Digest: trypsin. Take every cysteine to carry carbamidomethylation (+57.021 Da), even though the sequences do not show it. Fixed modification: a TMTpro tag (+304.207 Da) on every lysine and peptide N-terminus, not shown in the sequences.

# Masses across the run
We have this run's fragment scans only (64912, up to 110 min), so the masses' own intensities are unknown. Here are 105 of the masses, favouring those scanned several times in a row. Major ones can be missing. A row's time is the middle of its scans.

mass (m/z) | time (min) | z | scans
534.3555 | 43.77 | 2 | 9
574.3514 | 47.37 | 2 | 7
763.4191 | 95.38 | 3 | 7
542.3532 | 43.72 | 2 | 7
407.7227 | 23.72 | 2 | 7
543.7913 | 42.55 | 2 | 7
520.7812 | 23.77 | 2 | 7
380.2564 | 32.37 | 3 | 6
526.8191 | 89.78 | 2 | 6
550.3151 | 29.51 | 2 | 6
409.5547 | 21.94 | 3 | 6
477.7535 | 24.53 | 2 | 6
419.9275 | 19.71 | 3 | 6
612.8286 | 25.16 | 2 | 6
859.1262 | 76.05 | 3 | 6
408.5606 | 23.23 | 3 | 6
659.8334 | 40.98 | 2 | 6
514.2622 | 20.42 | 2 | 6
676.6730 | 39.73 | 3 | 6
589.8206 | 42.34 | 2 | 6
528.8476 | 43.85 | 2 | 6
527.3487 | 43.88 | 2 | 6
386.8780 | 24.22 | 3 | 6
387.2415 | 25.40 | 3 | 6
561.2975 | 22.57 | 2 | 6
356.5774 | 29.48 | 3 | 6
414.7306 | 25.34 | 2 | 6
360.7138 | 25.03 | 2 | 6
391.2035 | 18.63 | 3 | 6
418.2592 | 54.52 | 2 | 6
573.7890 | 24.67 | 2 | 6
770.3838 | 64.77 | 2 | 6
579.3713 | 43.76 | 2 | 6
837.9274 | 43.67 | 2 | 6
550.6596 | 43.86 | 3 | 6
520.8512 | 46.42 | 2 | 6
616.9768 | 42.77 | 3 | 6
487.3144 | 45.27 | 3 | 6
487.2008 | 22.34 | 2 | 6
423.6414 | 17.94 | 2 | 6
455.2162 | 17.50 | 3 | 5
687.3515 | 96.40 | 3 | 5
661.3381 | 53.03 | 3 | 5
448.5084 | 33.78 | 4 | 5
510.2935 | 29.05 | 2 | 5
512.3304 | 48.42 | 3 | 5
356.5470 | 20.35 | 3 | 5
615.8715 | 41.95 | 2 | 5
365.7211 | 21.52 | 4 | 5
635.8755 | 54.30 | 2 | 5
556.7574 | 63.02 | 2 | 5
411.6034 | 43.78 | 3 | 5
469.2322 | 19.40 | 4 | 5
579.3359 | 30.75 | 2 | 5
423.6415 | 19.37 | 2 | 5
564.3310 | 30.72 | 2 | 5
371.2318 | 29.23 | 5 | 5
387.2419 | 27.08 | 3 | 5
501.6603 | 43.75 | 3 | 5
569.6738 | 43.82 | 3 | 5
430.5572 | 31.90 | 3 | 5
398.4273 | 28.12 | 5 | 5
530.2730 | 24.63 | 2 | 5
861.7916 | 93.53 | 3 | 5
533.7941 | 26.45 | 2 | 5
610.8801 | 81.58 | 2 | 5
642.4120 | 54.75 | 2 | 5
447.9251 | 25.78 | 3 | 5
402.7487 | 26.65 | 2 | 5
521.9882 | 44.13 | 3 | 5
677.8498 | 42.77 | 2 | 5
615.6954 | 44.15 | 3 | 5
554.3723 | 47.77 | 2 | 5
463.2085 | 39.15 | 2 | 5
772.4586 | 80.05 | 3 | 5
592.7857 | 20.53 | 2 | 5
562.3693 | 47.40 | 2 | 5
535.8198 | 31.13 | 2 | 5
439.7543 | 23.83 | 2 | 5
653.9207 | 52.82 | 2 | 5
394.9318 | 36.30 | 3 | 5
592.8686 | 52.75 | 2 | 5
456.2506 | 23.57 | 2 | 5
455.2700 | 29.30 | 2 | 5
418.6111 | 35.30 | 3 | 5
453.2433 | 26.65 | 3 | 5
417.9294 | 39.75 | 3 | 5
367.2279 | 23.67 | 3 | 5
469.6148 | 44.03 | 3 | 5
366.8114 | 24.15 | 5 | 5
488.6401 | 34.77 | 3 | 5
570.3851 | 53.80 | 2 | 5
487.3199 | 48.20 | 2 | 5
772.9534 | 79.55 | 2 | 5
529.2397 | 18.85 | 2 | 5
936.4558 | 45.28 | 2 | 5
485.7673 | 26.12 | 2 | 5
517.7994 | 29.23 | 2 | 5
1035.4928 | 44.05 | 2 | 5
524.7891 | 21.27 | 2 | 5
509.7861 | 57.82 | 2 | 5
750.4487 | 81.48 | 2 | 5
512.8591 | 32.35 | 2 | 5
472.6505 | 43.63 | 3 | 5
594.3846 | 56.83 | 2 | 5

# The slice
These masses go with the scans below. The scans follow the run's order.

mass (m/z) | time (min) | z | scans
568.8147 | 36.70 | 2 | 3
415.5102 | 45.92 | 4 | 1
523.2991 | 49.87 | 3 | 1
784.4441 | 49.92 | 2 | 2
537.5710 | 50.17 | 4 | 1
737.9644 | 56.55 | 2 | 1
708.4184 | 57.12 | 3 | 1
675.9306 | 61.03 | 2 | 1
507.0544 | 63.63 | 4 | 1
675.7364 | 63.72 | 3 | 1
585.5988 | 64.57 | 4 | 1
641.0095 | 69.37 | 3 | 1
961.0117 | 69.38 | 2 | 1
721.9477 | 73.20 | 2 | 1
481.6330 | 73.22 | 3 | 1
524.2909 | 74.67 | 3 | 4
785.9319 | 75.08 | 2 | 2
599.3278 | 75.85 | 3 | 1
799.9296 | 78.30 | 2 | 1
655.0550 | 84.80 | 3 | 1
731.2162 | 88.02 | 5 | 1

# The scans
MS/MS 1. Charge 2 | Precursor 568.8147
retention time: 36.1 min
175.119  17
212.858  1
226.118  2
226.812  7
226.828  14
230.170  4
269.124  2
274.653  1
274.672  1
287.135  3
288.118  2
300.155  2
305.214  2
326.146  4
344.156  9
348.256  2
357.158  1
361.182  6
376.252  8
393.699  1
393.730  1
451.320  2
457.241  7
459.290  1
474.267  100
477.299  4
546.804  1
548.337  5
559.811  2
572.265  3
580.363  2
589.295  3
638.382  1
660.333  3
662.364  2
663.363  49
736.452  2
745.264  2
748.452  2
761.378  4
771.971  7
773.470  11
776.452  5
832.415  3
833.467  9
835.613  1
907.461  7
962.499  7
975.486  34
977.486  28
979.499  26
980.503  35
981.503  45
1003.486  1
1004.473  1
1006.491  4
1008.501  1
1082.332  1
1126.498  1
Fragment ions:
- 175.12: y1
- 361.18: y3
- 474.27: y4
- 589.30: y5
- 660.33: y6
- 761.38: y7
- 376.25: b1
- 477.30: b2
- 548.34: b3
- 663.36: b4
- 776.45: b5
- 833.47: b6
- 962.50: b7
- 287.14: y2-NH3
- 344.16: y3-NH3
- 457.24: y4-NH3
- 572.27: y5-NH3
- 459.29: b2-H2O
- 348.26: a1
- 748.45: a5
- 559.81: prec-H2O^2+
- 288.12: int. TAD
- 300.16: int. ADI
- 305.21: intact tag
First choice: ATADIGER
Confidence: firm

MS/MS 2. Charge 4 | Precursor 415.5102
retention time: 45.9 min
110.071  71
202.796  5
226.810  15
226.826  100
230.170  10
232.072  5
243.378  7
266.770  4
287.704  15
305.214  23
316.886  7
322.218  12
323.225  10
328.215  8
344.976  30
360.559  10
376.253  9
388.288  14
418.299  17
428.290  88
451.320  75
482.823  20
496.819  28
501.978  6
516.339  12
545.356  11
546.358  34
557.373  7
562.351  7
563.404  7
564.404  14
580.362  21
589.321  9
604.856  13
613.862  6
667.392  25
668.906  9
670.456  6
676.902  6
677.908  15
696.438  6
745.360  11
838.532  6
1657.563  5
Fragment ions:
- 451.32: y1
- 580.36: y2
- 667.39: y3
- 418.30: b1
- 287.70: b2^2+
- 428.29: b5^2+
- 496.82: b6^2+
- 360.56: b7^3+
- 604.86: b8^2+
- 562.35: y2-H2O
- 557.37: b2-NH3
- 670.46: b3-NH3
- 110.07: imm H
- 305.21: intact tag
First choice: IRLPAHSEK
Confidence: firm

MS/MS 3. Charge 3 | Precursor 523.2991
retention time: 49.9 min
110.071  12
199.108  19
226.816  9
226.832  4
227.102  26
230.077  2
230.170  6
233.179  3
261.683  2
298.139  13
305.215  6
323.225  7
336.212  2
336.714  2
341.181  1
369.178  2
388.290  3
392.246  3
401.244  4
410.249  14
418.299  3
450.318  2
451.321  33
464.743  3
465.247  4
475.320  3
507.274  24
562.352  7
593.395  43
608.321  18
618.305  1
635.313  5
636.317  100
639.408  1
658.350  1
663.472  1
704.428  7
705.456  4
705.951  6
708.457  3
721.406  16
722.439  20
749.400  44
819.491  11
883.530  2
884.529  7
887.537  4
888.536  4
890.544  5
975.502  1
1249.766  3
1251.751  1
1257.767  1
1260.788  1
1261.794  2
Fragment ions:
- 451.32: y1
- 261.68: y2^2+
- 593.40: y3
- 722.44: y4
- 819.49: y5
- 410.25: y5^2+
- 392.25: b1
- 507.27: b2
- 636.32: b3
- 749.40: b4
- 975.50: b6
- 704.43: y4-H2O
- 401.24: y5-H2O^2+
- 618.31: b3-H2O
- 608.32: a3
- 721.41: a4
- 199.11: int. PE-CO
- 227.10: int. PE
- 298.14: int. PEA
- 369.18: int. PEAA
- 305.22: intact tag
First choice: SDEIPEAAK
Confidence: firm

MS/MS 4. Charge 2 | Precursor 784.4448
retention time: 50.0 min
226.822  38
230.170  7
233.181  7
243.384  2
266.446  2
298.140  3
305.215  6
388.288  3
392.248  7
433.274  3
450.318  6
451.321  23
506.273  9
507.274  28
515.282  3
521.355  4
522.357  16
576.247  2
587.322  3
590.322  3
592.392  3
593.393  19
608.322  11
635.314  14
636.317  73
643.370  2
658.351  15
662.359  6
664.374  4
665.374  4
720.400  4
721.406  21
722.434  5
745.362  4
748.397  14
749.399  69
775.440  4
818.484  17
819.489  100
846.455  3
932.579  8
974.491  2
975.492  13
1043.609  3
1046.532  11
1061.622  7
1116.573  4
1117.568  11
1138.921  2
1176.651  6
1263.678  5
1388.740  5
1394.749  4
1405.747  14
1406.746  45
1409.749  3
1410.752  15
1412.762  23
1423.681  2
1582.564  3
Same neutral mass as scan 3, in a different charge state and at about the same time. The peaks in common include that scan's b2, b3, b4, b6, y1, y3, y4 and y5.
Fragment ions:
- 451.32: y1
- 522.36: y2
- 593.39: y3
- 722.43: y4
- 819.49: y5
- 932.58: y6
- 1061.62: y7
- 1176.65: y8
- 392.25: b1
- 507.27: b2
- 636.32: b3
- 749.40: b4
- 846.46: b5
- 975.49: b6
- 1046.53: b7
- 1117.57: b8
- 1043.61: y7-H2O
- 608.32: a3
- 721.41: a4
- 775.44: prec-H2O^2+
- 298.14: int. PEA
- 305.22: intact tag
First choice: SDEIPEAAK
Confidence: firm

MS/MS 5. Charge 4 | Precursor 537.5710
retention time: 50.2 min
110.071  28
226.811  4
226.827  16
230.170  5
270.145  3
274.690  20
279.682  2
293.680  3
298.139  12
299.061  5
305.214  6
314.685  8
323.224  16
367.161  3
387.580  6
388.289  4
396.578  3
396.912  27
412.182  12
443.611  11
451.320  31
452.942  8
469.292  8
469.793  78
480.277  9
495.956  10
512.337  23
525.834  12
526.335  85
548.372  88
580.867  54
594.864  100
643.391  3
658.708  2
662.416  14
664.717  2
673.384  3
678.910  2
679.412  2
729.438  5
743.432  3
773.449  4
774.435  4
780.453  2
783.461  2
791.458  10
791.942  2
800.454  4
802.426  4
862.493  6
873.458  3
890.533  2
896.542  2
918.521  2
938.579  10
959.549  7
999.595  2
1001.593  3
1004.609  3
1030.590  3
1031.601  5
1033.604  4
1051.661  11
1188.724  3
Fragment ions:
- 451.32: y1
- 548.37: y2
- 274.69: y2^2+
- 662.42: y3
- 791.46: y4
- 1001.59: y6
- 773.45: y4-H2O
- 774.44: y4-NH3
- 305.21: intact tag
First choice: LTEALNSLIPENPK
Confidence: fair

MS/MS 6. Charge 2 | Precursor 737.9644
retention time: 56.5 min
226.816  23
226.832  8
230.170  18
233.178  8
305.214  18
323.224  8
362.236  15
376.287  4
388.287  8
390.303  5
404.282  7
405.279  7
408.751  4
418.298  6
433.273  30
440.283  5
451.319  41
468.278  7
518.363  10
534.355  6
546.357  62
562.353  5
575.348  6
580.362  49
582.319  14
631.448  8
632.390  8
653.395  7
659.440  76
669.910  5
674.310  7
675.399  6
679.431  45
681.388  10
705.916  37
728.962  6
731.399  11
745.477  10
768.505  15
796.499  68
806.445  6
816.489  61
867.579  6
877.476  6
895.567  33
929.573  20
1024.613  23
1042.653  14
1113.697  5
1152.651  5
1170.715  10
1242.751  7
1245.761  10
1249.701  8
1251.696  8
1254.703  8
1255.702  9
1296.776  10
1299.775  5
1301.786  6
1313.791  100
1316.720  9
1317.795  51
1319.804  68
Fragment ions:
- 451.32: y1
- 580.36: y2
- 679.43: y3
- 816.49: y4
- 408.75: y4^2+
- 929.57: y5
- 1042.65: y6
- 1113.70: y7
- 362.24: b1
- 433.27: b2
- 546.36: b3
- 659.44: b4
- 796.50: b5
- 895.57: b6
- 1024.61: b7
- 562.35: y2-H2O
- 405.28: a2
- 518.36: a3
- 631.45: a4
- 768.51: a5
- 867.58: a6
- 728.96: prec-H2O^2+
- 305.21: intact tag
First choice: GALLHVEK
Confidence: firm

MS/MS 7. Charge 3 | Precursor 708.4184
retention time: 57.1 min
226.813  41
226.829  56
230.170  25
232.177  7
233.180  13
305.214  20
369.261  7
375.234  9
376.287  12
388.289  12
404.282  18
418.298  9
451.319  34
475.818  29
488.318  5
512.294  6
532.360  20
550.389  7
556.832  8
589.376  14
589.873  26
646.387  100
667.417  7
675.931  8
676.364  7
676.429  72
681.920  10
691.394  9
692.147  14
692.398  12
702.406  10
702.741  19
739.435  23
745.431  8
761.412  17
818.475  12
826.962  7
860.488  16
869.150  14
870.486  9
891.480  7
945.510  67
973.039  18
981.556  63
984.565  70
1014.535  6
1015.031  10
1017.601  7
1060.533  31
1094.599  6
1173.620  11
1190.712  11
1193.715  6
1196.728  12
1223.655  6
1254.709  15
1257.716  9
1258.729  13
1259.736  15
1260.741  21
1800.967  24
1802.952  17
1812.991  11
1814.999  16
Fragment ions:
- 375.23: y3
- 488.32: y4
- 646.39: y6
- 945.51: y9
- 1060.53: y10
- 1173.62: y11
- 860.49: y13^2+
- 404.28: b1
- 475.82: b3^2+
- 532.36: b4^2+
- 589.87: b5^2+
- 739.44: b8^2+
- 818.48: b10^2+
- 870.49: y8-H2O
- 376.29: a1
- 702.41: prec-H2O^3+
- 702.74: prec-NH3^3+
- 305.21: intact tag
First choice: VKNLN(deam)GQNGTISLR
Confidence: good
Runners-up: VKNLNGQN(deam)GTISLR [speculative]
The peaks do not settle the modification site.

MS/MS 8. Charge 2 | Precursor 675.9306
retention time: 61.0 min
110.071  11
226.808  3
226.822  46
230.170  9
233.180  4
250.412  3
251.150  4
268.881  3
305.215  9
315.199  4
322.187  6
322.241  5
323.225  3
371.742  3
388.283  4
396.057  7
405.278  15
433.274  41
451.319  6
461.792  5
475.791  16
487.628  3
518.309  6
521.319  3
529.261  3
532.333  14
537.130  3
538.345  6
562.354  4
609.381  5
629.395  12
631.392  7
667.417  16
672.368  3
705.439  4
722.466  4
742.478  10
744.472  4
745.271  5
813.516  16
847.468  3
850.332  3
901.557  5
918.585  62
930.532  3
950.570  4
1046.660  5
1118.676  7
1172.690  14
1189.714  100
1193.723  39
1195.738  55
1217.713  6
Fragment ions:
- 538.35: y4
- 609.38: y5
- 722.47: y6
- 918.59: y8
- 433.27: b1
- 629.40: b3
- 742.48: b4
- 813.52: b5
- 950.57: b6
- 475.79: b6^2+
- 532.33: b7^2+
- 521.32: y4-NH3
- 705.44: y6-NH3
- 901.56: y8-NH3
- 405.28: a1
- 667.42: prec-NH3^2+
- 322.19: int. IAH
- 518.31: int. PVIAH
- 631.39: int. PVIAHL
- 110.07: imm H
- 305.22: intact tag
First choice: QPVIAHLIR
Confidence: firm

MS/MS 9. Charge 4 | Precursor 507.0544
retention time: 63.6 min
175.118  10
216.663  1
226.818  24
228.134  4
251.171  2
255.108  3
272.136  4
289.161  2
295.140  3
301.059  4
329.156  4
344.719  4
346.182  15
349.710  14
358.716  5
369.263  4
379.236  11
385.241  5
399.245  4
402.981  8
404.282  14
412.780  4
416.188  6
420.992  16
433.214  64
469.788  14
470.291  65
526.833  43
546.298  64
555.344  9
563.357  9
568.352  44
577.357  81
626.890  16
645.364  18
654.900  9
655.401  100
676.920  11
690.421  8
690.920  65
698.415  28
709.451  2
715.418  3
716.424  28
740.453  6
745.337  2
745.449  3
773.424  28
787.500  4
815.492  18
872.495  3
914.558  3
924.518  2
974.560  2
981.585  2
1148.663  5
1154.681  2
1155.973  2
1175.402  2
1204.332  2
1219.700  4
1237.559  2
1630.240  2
Fragment ions:
- 175.12: y1
- 289.16: y2
- 346.18: y3
- 433.21: y4
- 546.30: y5
- 645.36: y6
- 773.42: y8
- 872.50: y9
- 369.26: b1^2+
- 412.78: b2^2+
- 470.29: b3^2+
- 526.83: b4^2+
- 577.36: b5^2+
- 626.89: b6^2+
- 655.40: b7^2+
- 690.92: b8^2+
- 740.45: b9^2+
- 272.14: y2-NH3
- 329.16: y3-NH3
- 416.19: y4-NH3
- 568.35: b5-H2O^2+
- 228.13: int. VGA
First choice: KSDLTVGAVLSGNR
Confidence: firm

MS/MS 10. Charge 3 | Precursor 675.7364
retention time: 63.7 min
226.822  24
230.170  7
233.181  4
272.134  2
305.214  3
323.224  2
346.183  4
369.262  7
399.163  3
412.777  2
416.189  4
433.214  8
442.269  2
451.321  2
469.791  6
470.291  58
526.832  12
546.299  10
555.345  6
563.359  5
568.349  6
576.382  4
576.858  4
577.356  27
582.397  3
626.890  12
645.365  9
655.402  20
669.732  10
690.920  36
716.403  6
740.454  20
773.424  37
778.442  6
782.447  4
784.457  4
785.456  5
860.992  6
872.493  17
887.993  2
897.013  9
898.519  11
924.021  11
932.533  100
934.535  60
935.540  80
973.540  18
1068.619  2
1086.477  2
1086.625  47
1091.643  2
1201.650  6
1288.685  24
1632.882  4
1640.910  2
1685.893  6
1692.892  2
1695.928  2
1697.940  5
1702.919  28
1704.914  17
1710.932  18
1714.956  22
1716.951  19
The same neutral mass as scan 9, at another charge and at about the same time. Recurring here: scan 9's b8^2+, b9^2+, y3, y4, y5, y6, y8 and y9.
Fragment ions:
- 346.18: y3
- 433.21: y4
- 546.30: y5
- 645.37: y6
- 716.40: y7
- 773.42: y8
- 872.49: y9
- 973.54: y10
- 1086.63: y11
- 1201.65: y12
- 1288.69: y13
- 369.26: b1^2+
- 412.78: b2^2+
- 470.29: b3^2+
- 526.83: b4^2+
- 577.36: b5^2+
- 626.89: b6^2+
- 655.40: b7^2+
- 690.92: b8^2+
- 740.45: b9^2+
- 272.13: y2-NH3
- 416.19: y4-NH3
- 1068.62: y11-H2O
- 568.35: b5-H2O^2+
- 669.73: prec-H2O^3+
- 305.21: intact tag
First choice: KSDLTVGAVLSGNR
Confidence: firm

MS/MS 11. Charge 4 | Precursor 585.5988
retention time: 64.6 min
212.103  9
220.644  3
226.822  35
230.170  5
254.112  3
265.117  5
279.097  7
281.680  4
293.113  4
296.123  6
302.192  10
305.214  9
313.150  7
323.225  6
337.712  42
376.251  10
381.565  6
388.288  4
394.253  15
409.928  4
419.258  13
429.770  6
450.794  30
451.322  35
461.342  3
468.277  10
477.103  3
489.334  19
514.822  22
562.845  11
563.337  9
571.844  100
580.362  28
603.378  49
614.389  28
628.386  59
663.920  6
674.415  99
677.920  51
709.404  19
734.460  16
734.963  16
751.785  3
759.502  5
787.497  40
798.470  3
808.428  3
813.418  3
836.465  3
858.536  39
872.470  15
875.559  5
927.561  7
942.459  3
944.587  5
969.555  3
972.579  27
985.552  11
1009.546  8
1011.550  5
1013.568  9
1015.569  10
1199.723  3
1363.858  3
Fragment ions:
- 451.32: y1
- 580.36: y2
- 709.40: y3
- 872.47: y4
- 985.55: y5
- 468.28: b1
- 450.79: b2^2+
- 514.82: b3^2+
- 571.84: b4^2+
- 628.39: b5^2+
- 677.92: b6^2+
- 734.46: b7^2+
- 563.34: y2-NH3
- 281.68: y2-H2O^2+
- 265.12: int. YE-CO
- 293.11: int. YE
- 305.21: intact tag
- 734.96: b7^2+ isotope
First choice: YKQNIVLYEEK
Confidence: firm

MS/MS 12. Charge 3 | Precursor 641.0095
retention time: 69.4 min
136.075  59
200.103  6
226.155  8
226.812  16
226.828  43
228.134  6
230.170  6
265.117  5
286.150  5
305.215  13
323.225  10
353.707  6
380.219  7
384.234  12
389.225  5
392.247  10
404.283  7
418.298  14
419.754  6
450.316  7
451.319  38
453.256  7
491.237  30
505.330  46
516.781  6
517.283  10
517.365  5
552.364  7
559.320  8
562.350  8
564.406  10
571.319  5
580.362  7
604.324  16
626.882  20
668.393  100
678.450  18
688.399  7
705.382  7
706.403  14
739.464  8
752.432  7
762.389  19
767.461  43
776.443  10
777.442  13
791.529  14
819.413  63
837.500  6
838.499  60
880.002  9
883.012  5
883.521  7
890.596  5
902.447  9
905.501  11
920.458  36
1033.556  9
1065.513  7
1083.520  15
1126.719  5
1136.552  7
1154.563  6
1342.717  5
Fragment ions:
- 491.24: y4
- 604.32: y5
- 762.39: y7
- 819.41: y8
- 920.46: y9
- 1083.52: y10
- 1154.56: y11
- 392.25: b1
- 505.33: b2
- 668.39: b3
- 767.46: b4
- 838.50: b5
- 286.15: y2-NH3
- 902.45: y9-H2O
- 1065.51: y10-H2O
- 1136.55: y11-H2O
- 739.46: a4
- 265.12: int. YT
- 136.08: imm Y
- 305.22: intact tag
First choice: SIYVAYTGGTIGMQR
Confidence: firm

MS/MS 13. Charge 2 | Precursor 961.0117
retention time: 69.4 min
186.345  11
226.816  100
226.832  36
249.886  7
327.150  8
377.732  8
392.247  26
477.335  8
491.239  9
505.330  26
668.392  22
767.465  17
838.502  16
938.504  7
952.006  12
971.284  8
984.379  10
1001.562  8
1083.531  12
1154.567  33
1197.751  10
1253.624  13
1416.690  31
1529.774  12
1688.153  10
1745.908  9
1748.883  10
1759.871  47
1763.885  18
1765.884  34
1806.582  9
The same neutral mass as scan 12, in a different charge state and at about the same time. Recurring here: scan 12's b1, b2, b3, b4, b5, y4, y10 and y11.
Fragment ions:
- 491.24: y4
- 1083.53: y10
- 1154.57: y11
- 1253.62: y12
- 1416.69: y13
- 1529.77: y14
- 392.25: b1
- 505.33: b2
- 668.39: b3
- 767.47: b4
- 838.50: b5
- 1001.56: b6
- 477.34: a2
- 952.01: prec-H2O^2+
First choice: SIYVAYTGGTIGMQR
Confidence: firm

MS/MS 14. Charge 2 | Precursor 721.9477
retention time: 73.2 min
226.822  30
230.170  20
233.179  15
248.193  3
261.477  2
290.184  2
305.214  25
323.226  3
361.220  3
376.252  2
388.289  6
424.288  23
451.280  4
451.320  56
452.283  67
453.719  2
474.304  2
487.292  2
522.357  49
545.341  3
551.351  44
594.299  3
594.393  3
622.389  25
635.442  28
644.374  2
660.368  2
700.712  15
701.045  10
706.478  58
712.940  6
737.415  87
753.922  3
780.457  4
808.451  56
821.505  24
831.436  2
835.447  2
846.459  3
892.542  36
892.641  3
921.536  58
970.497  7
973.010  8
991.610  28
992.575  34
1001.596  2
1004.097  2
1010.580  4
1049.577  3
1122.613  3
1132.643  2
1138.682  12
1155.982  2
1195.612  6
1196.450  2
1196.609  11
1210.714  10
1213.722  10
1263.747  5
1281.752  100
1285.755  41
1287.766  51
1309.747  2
Fragment ions:
- 451.32: y1
- 522.36: y2
- 635.44: y3
- 706.48: y4
- 821.51: y5
- 892.54: y6
- 991.61: y7
- 452.28: b1
- 551.35: b2
- 622.39: b3
- 737.42: b4
- 808.45: b5
- 921.54: b6
- 992.58: b7
- 424.29: a1
- 594.39: a3
- 780.46: a5
- 712.94: prec-H2O^2+
- 305.21: intact tag
First choice: FVADALAK
Confidence: firm

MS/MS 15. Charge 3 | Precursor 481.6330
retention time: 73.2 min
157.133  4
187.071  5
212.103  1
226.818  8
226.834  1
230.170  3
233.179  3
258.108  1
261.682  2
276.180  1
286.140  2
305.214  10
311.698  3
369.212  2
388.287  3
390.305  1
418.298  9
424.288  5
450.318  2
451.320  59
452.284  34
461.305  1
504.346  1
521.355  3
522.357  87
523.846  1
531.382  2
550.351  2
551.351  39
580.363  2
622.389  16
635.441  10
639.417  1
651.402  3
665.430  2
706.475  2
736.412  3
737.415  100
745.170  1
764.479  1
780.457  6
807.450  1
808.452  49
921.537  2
Same neutral mass as scan 14, at another charge and at about the same time. Recurring here: that scan's b3, b4, b5, b6, y1, y2, y3 and y4.
Fragment ions:
- 451.32: y1
- 522.36: y2
- 261.68: y2^2+
- 635.44: y3
- 706.48: y4
- 452.28: b1
- 551.35: b2
- 622.39: b3
- 737.42: b4
- 808.45: b5
- 921.54: b6
- 504.35: y2-H2O
- 424.29: a1
- 780.46: a5
- 187.07: int. AD
- 258.11: int. ADA
- 286.14: int. VAD
- 305.21: intact tag
First choice: FVADALAK
Confidence: firm

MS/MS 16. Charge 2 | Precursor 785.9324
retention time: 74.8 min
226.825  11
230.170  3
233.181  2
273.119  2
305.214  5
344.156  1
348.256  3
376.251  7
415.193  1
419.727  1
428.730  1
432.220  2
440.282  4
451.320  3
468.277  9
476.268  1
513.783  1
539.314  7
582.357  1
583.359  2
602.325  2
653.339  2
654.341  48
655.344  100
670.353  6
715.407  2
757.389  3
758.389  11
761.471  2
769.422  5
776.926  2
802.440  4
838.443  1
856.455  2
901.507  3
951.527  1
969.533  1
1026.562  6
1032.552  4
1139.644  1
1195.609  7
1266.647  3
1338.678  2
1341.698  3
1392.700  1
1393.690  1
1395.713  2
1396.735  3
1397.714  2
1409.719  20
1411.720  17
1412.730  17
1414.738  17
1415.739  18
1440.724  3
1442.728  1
Fragment ions:
- 432.22: y4
- 602.33: y6
- 715.41: y7
- 802.44: y8
- 901.51: y9
- 1032.55: y10
- 1195.61: y11
- 376.25: b1
- 539.31: b2
- 670.35: b3
- 769.42: b4
- 856.46: b5
- 969.53: b6
- 1026.56: b7
- 1139.64: b8
- 1396.74: b11
- 273.12: y2-NH3
- 344.16: y3-NH3
- 415.19: y4-NH3
- 838.44: b5-H2O
- 951.53: b6-H2O
- 348.26: a1
- 776.93: prec-H2O^2+
- 305.21: intact tag
First choice: AYMVSLGIAADR
Confidence: firm

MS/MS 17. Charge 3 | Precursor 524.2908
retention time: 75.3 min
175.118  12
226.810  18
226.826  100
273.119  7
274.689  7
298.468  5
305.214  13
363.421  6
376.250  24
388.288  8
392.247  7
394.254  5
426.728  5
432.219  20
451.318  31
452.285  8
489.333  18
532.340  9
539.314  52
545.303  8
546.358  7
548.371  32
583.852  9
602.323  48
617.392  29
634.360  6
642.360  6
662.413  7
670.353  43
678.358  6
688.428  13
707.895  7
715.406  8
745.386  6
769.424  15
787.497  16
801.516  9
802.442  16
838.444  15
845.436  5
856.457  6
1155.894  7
The same neutral mass as scan 16, at another charge and at about the same time. The peaks in common include scan 16's b2, b3, b4, b5, y4, y6, y7 and y8.
Fragment ions:
- 175.12: y1
- 432.22: y4
- 545.30: y5
- 602.32: y6
- 715.41: y7
- 802.44: y8
- 376.25: b1
- 539.31: b2
- 670.35: b3
- 769.42: b4
- 856.46: b5
- 273.12: y2-NH3
- 838.44: b5-H2O
- 642.36: a3
- 305.21: intact tag
First choice: AYMVSLGIAADR
Confidence: firm

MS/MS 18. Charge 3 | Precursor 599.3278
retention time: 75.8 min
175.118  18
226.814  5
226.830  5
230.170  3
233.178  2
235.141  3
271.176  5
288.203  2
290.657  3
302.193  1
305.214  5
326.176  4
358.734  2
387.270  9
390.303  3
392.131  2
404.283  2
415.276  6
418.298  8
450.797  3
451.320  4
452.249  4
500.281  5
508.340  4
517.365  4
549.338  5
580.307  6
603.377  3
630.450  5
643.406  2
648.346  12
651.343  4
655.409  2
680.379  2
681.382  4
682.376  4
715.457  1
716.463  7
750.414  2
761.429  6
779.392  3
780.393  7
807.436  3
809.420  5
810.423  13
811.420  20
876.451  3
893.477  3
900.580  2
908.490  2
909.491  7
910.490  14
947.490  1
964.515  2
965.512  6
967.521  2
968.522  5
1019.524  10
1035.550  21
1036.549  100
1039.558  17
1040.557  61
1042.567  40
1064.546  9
Fragment ions:
- 175.12: y1
- 648.35: y5
- 761.43: y6
- 876.45: y7
- 452.25: b1
- 580.31: b2
- 651.34: b3
- 750.41: b4
- 807.44: b5
- 1035.55: b7
- 305.21: intact tag
First choice: M(ox)QAVGLDLPFQTR
Confidence: good
Probably mixed in: IMMEVIR, 2+, precursor 598.35. Ions: y2 288.20, y3 387.27, b2 549.34, b3 680.38, b4 809.42, b5 908.49

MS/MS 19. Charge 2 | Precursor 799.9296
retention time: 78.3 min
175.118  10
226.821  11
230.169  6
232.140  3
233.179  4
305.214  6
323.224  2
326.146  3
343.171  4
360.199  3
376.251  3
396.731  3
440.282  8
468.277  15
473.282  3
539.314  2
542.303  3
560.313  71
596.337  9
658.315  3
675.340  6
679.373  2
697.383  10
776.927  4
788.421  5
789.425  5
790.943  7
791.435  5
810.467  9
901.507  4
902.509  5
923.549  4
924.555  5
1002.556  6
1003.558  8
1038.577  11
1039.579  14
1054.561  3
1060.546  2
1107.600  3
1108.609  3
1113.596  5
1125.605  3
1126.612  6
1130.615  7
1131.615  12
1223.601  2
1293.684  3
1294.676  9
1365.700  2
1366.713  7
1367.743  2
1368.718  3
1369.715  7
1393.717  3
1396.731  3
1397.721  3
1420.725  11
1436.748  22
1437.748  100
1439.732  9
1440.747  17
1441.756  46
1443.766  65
Fragment ions: none
First choice: unassigned

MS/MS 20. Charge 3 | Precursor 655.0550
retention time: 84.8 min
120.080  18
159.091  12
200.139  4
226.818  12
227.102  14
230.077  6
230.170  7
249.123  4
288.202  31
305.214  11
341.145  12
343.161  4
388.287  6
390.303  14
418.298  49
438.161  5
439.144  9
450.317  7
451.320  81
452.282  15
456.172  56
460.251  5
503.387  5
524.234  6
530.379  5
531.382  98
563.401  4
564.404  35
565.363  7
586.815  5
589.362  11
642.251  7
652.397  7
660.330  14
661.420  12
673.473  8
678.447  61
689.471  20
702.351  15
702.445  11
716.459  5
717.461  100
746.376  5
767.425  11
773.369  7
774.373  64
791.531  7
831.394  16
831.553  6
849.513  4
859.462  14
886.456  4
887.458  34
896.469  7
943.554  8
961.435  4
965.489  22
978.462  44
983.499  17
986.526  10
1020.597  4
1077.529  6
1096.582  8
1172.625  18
Fragment ions:
- 451.32: y1
- 564.40: y2
- 678.45: y3
- 791.53: y4
- 1020.60: y6
- 418.30: b1
- 531.38: b2
- 717.46: b3
- 943.55: b5
- 1172.63: b7
- 661.42: y3-NH3
- 390.30: a1
- 503.39: a2
- 689.47: a3
- 227.10: int. PE
- 230.08: int. ND
- 341.15: int. PEN
- 343.16: int. NDI
- 456.17: int. PEND
- 159.09: imm W
- 305.21: intact tag
First choice: IIWPENDINLK
Confidence: firm

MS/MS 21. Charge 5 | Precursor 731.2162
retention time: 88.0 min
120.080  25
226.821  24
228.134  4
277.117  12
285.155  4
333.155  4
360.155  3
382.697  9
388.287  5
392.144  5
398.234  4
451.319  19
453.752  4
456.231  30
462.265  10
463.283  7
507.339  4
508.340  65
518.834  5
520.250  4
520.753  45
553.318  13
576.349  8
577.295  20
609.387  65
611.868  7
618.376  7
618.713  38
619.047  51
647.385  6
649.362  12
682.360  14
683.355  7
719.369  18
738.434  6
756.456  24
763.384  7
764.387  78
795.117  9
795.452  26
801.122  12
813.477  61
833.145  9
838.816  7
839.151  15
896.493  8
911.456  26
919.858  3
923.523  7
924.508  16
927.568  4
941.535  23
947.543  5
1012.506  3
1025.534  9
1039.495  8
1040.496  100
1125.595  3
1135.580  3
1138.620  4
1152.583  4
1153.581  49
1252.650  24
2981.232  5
Fragment ions:
- 553.32: y5
- 682.36: y6
- 795.45: y7
- 896.49: y8
- 1025.53: y9
- 1138.62: y10
- 518.83: b4^2+
- 576.35: b5^2+
- 611.87: b6^2+
- 647.39: b7^2+
- 927.57: b10^2+
- 618.71: b10^3+
- 738.43: b13^3+
- 801.12: b15^3+
- 838.82: b16^3+
- 120.08: imm F
- 619.05: b10^3+ isotope
- 839.15: b16^3+ isotope
First choice: KAIDDAAAGKPFDTSLLETLEGLAHR
Confidence: firm

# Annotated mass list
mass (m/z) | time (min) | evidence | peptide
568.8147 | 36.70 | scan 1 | ATADIGER
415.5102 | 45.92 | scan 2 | IRLPAHSEK
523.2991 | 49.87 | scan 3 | SDEIPEAAK
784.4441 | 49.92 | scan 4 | SDEIPEAAK
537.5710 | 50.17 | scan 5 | LTEALNSLIPENPK (uncertain)
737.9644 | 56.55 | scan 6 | GALLHVEK
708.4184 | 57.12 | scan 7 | VKNLN(deam)GQNGTISLR (site uncertain)
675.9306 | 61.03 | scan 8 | QPVIAHLIR
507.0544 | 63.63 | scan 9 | KSDLTVGAVLSGNR
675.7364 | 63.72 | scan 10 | KSDLTVGAVLSGNR
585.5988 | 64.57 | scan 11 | YKQNIVLYEEK
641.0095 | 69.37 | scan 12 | SIYVAYTGGTIGMQR
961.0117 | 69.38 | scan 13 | SIYVAYTGGTIGMQR
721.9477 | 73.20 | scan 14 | FVADALAK
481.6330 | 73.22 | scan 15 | FVADALAK
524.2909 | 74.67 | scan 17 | AYMVSLGIAADR
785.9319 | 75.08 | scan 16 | AYMVSLGIAADR
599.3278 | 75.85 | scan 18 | M(ox)QAVGLDLPFQTR
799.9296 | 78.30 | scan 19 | not assigned
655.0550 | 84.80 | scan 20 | IIWPENDINLK
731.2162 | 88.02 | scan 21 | KAIDDAAAGKPFDTSLLETLEGLAHR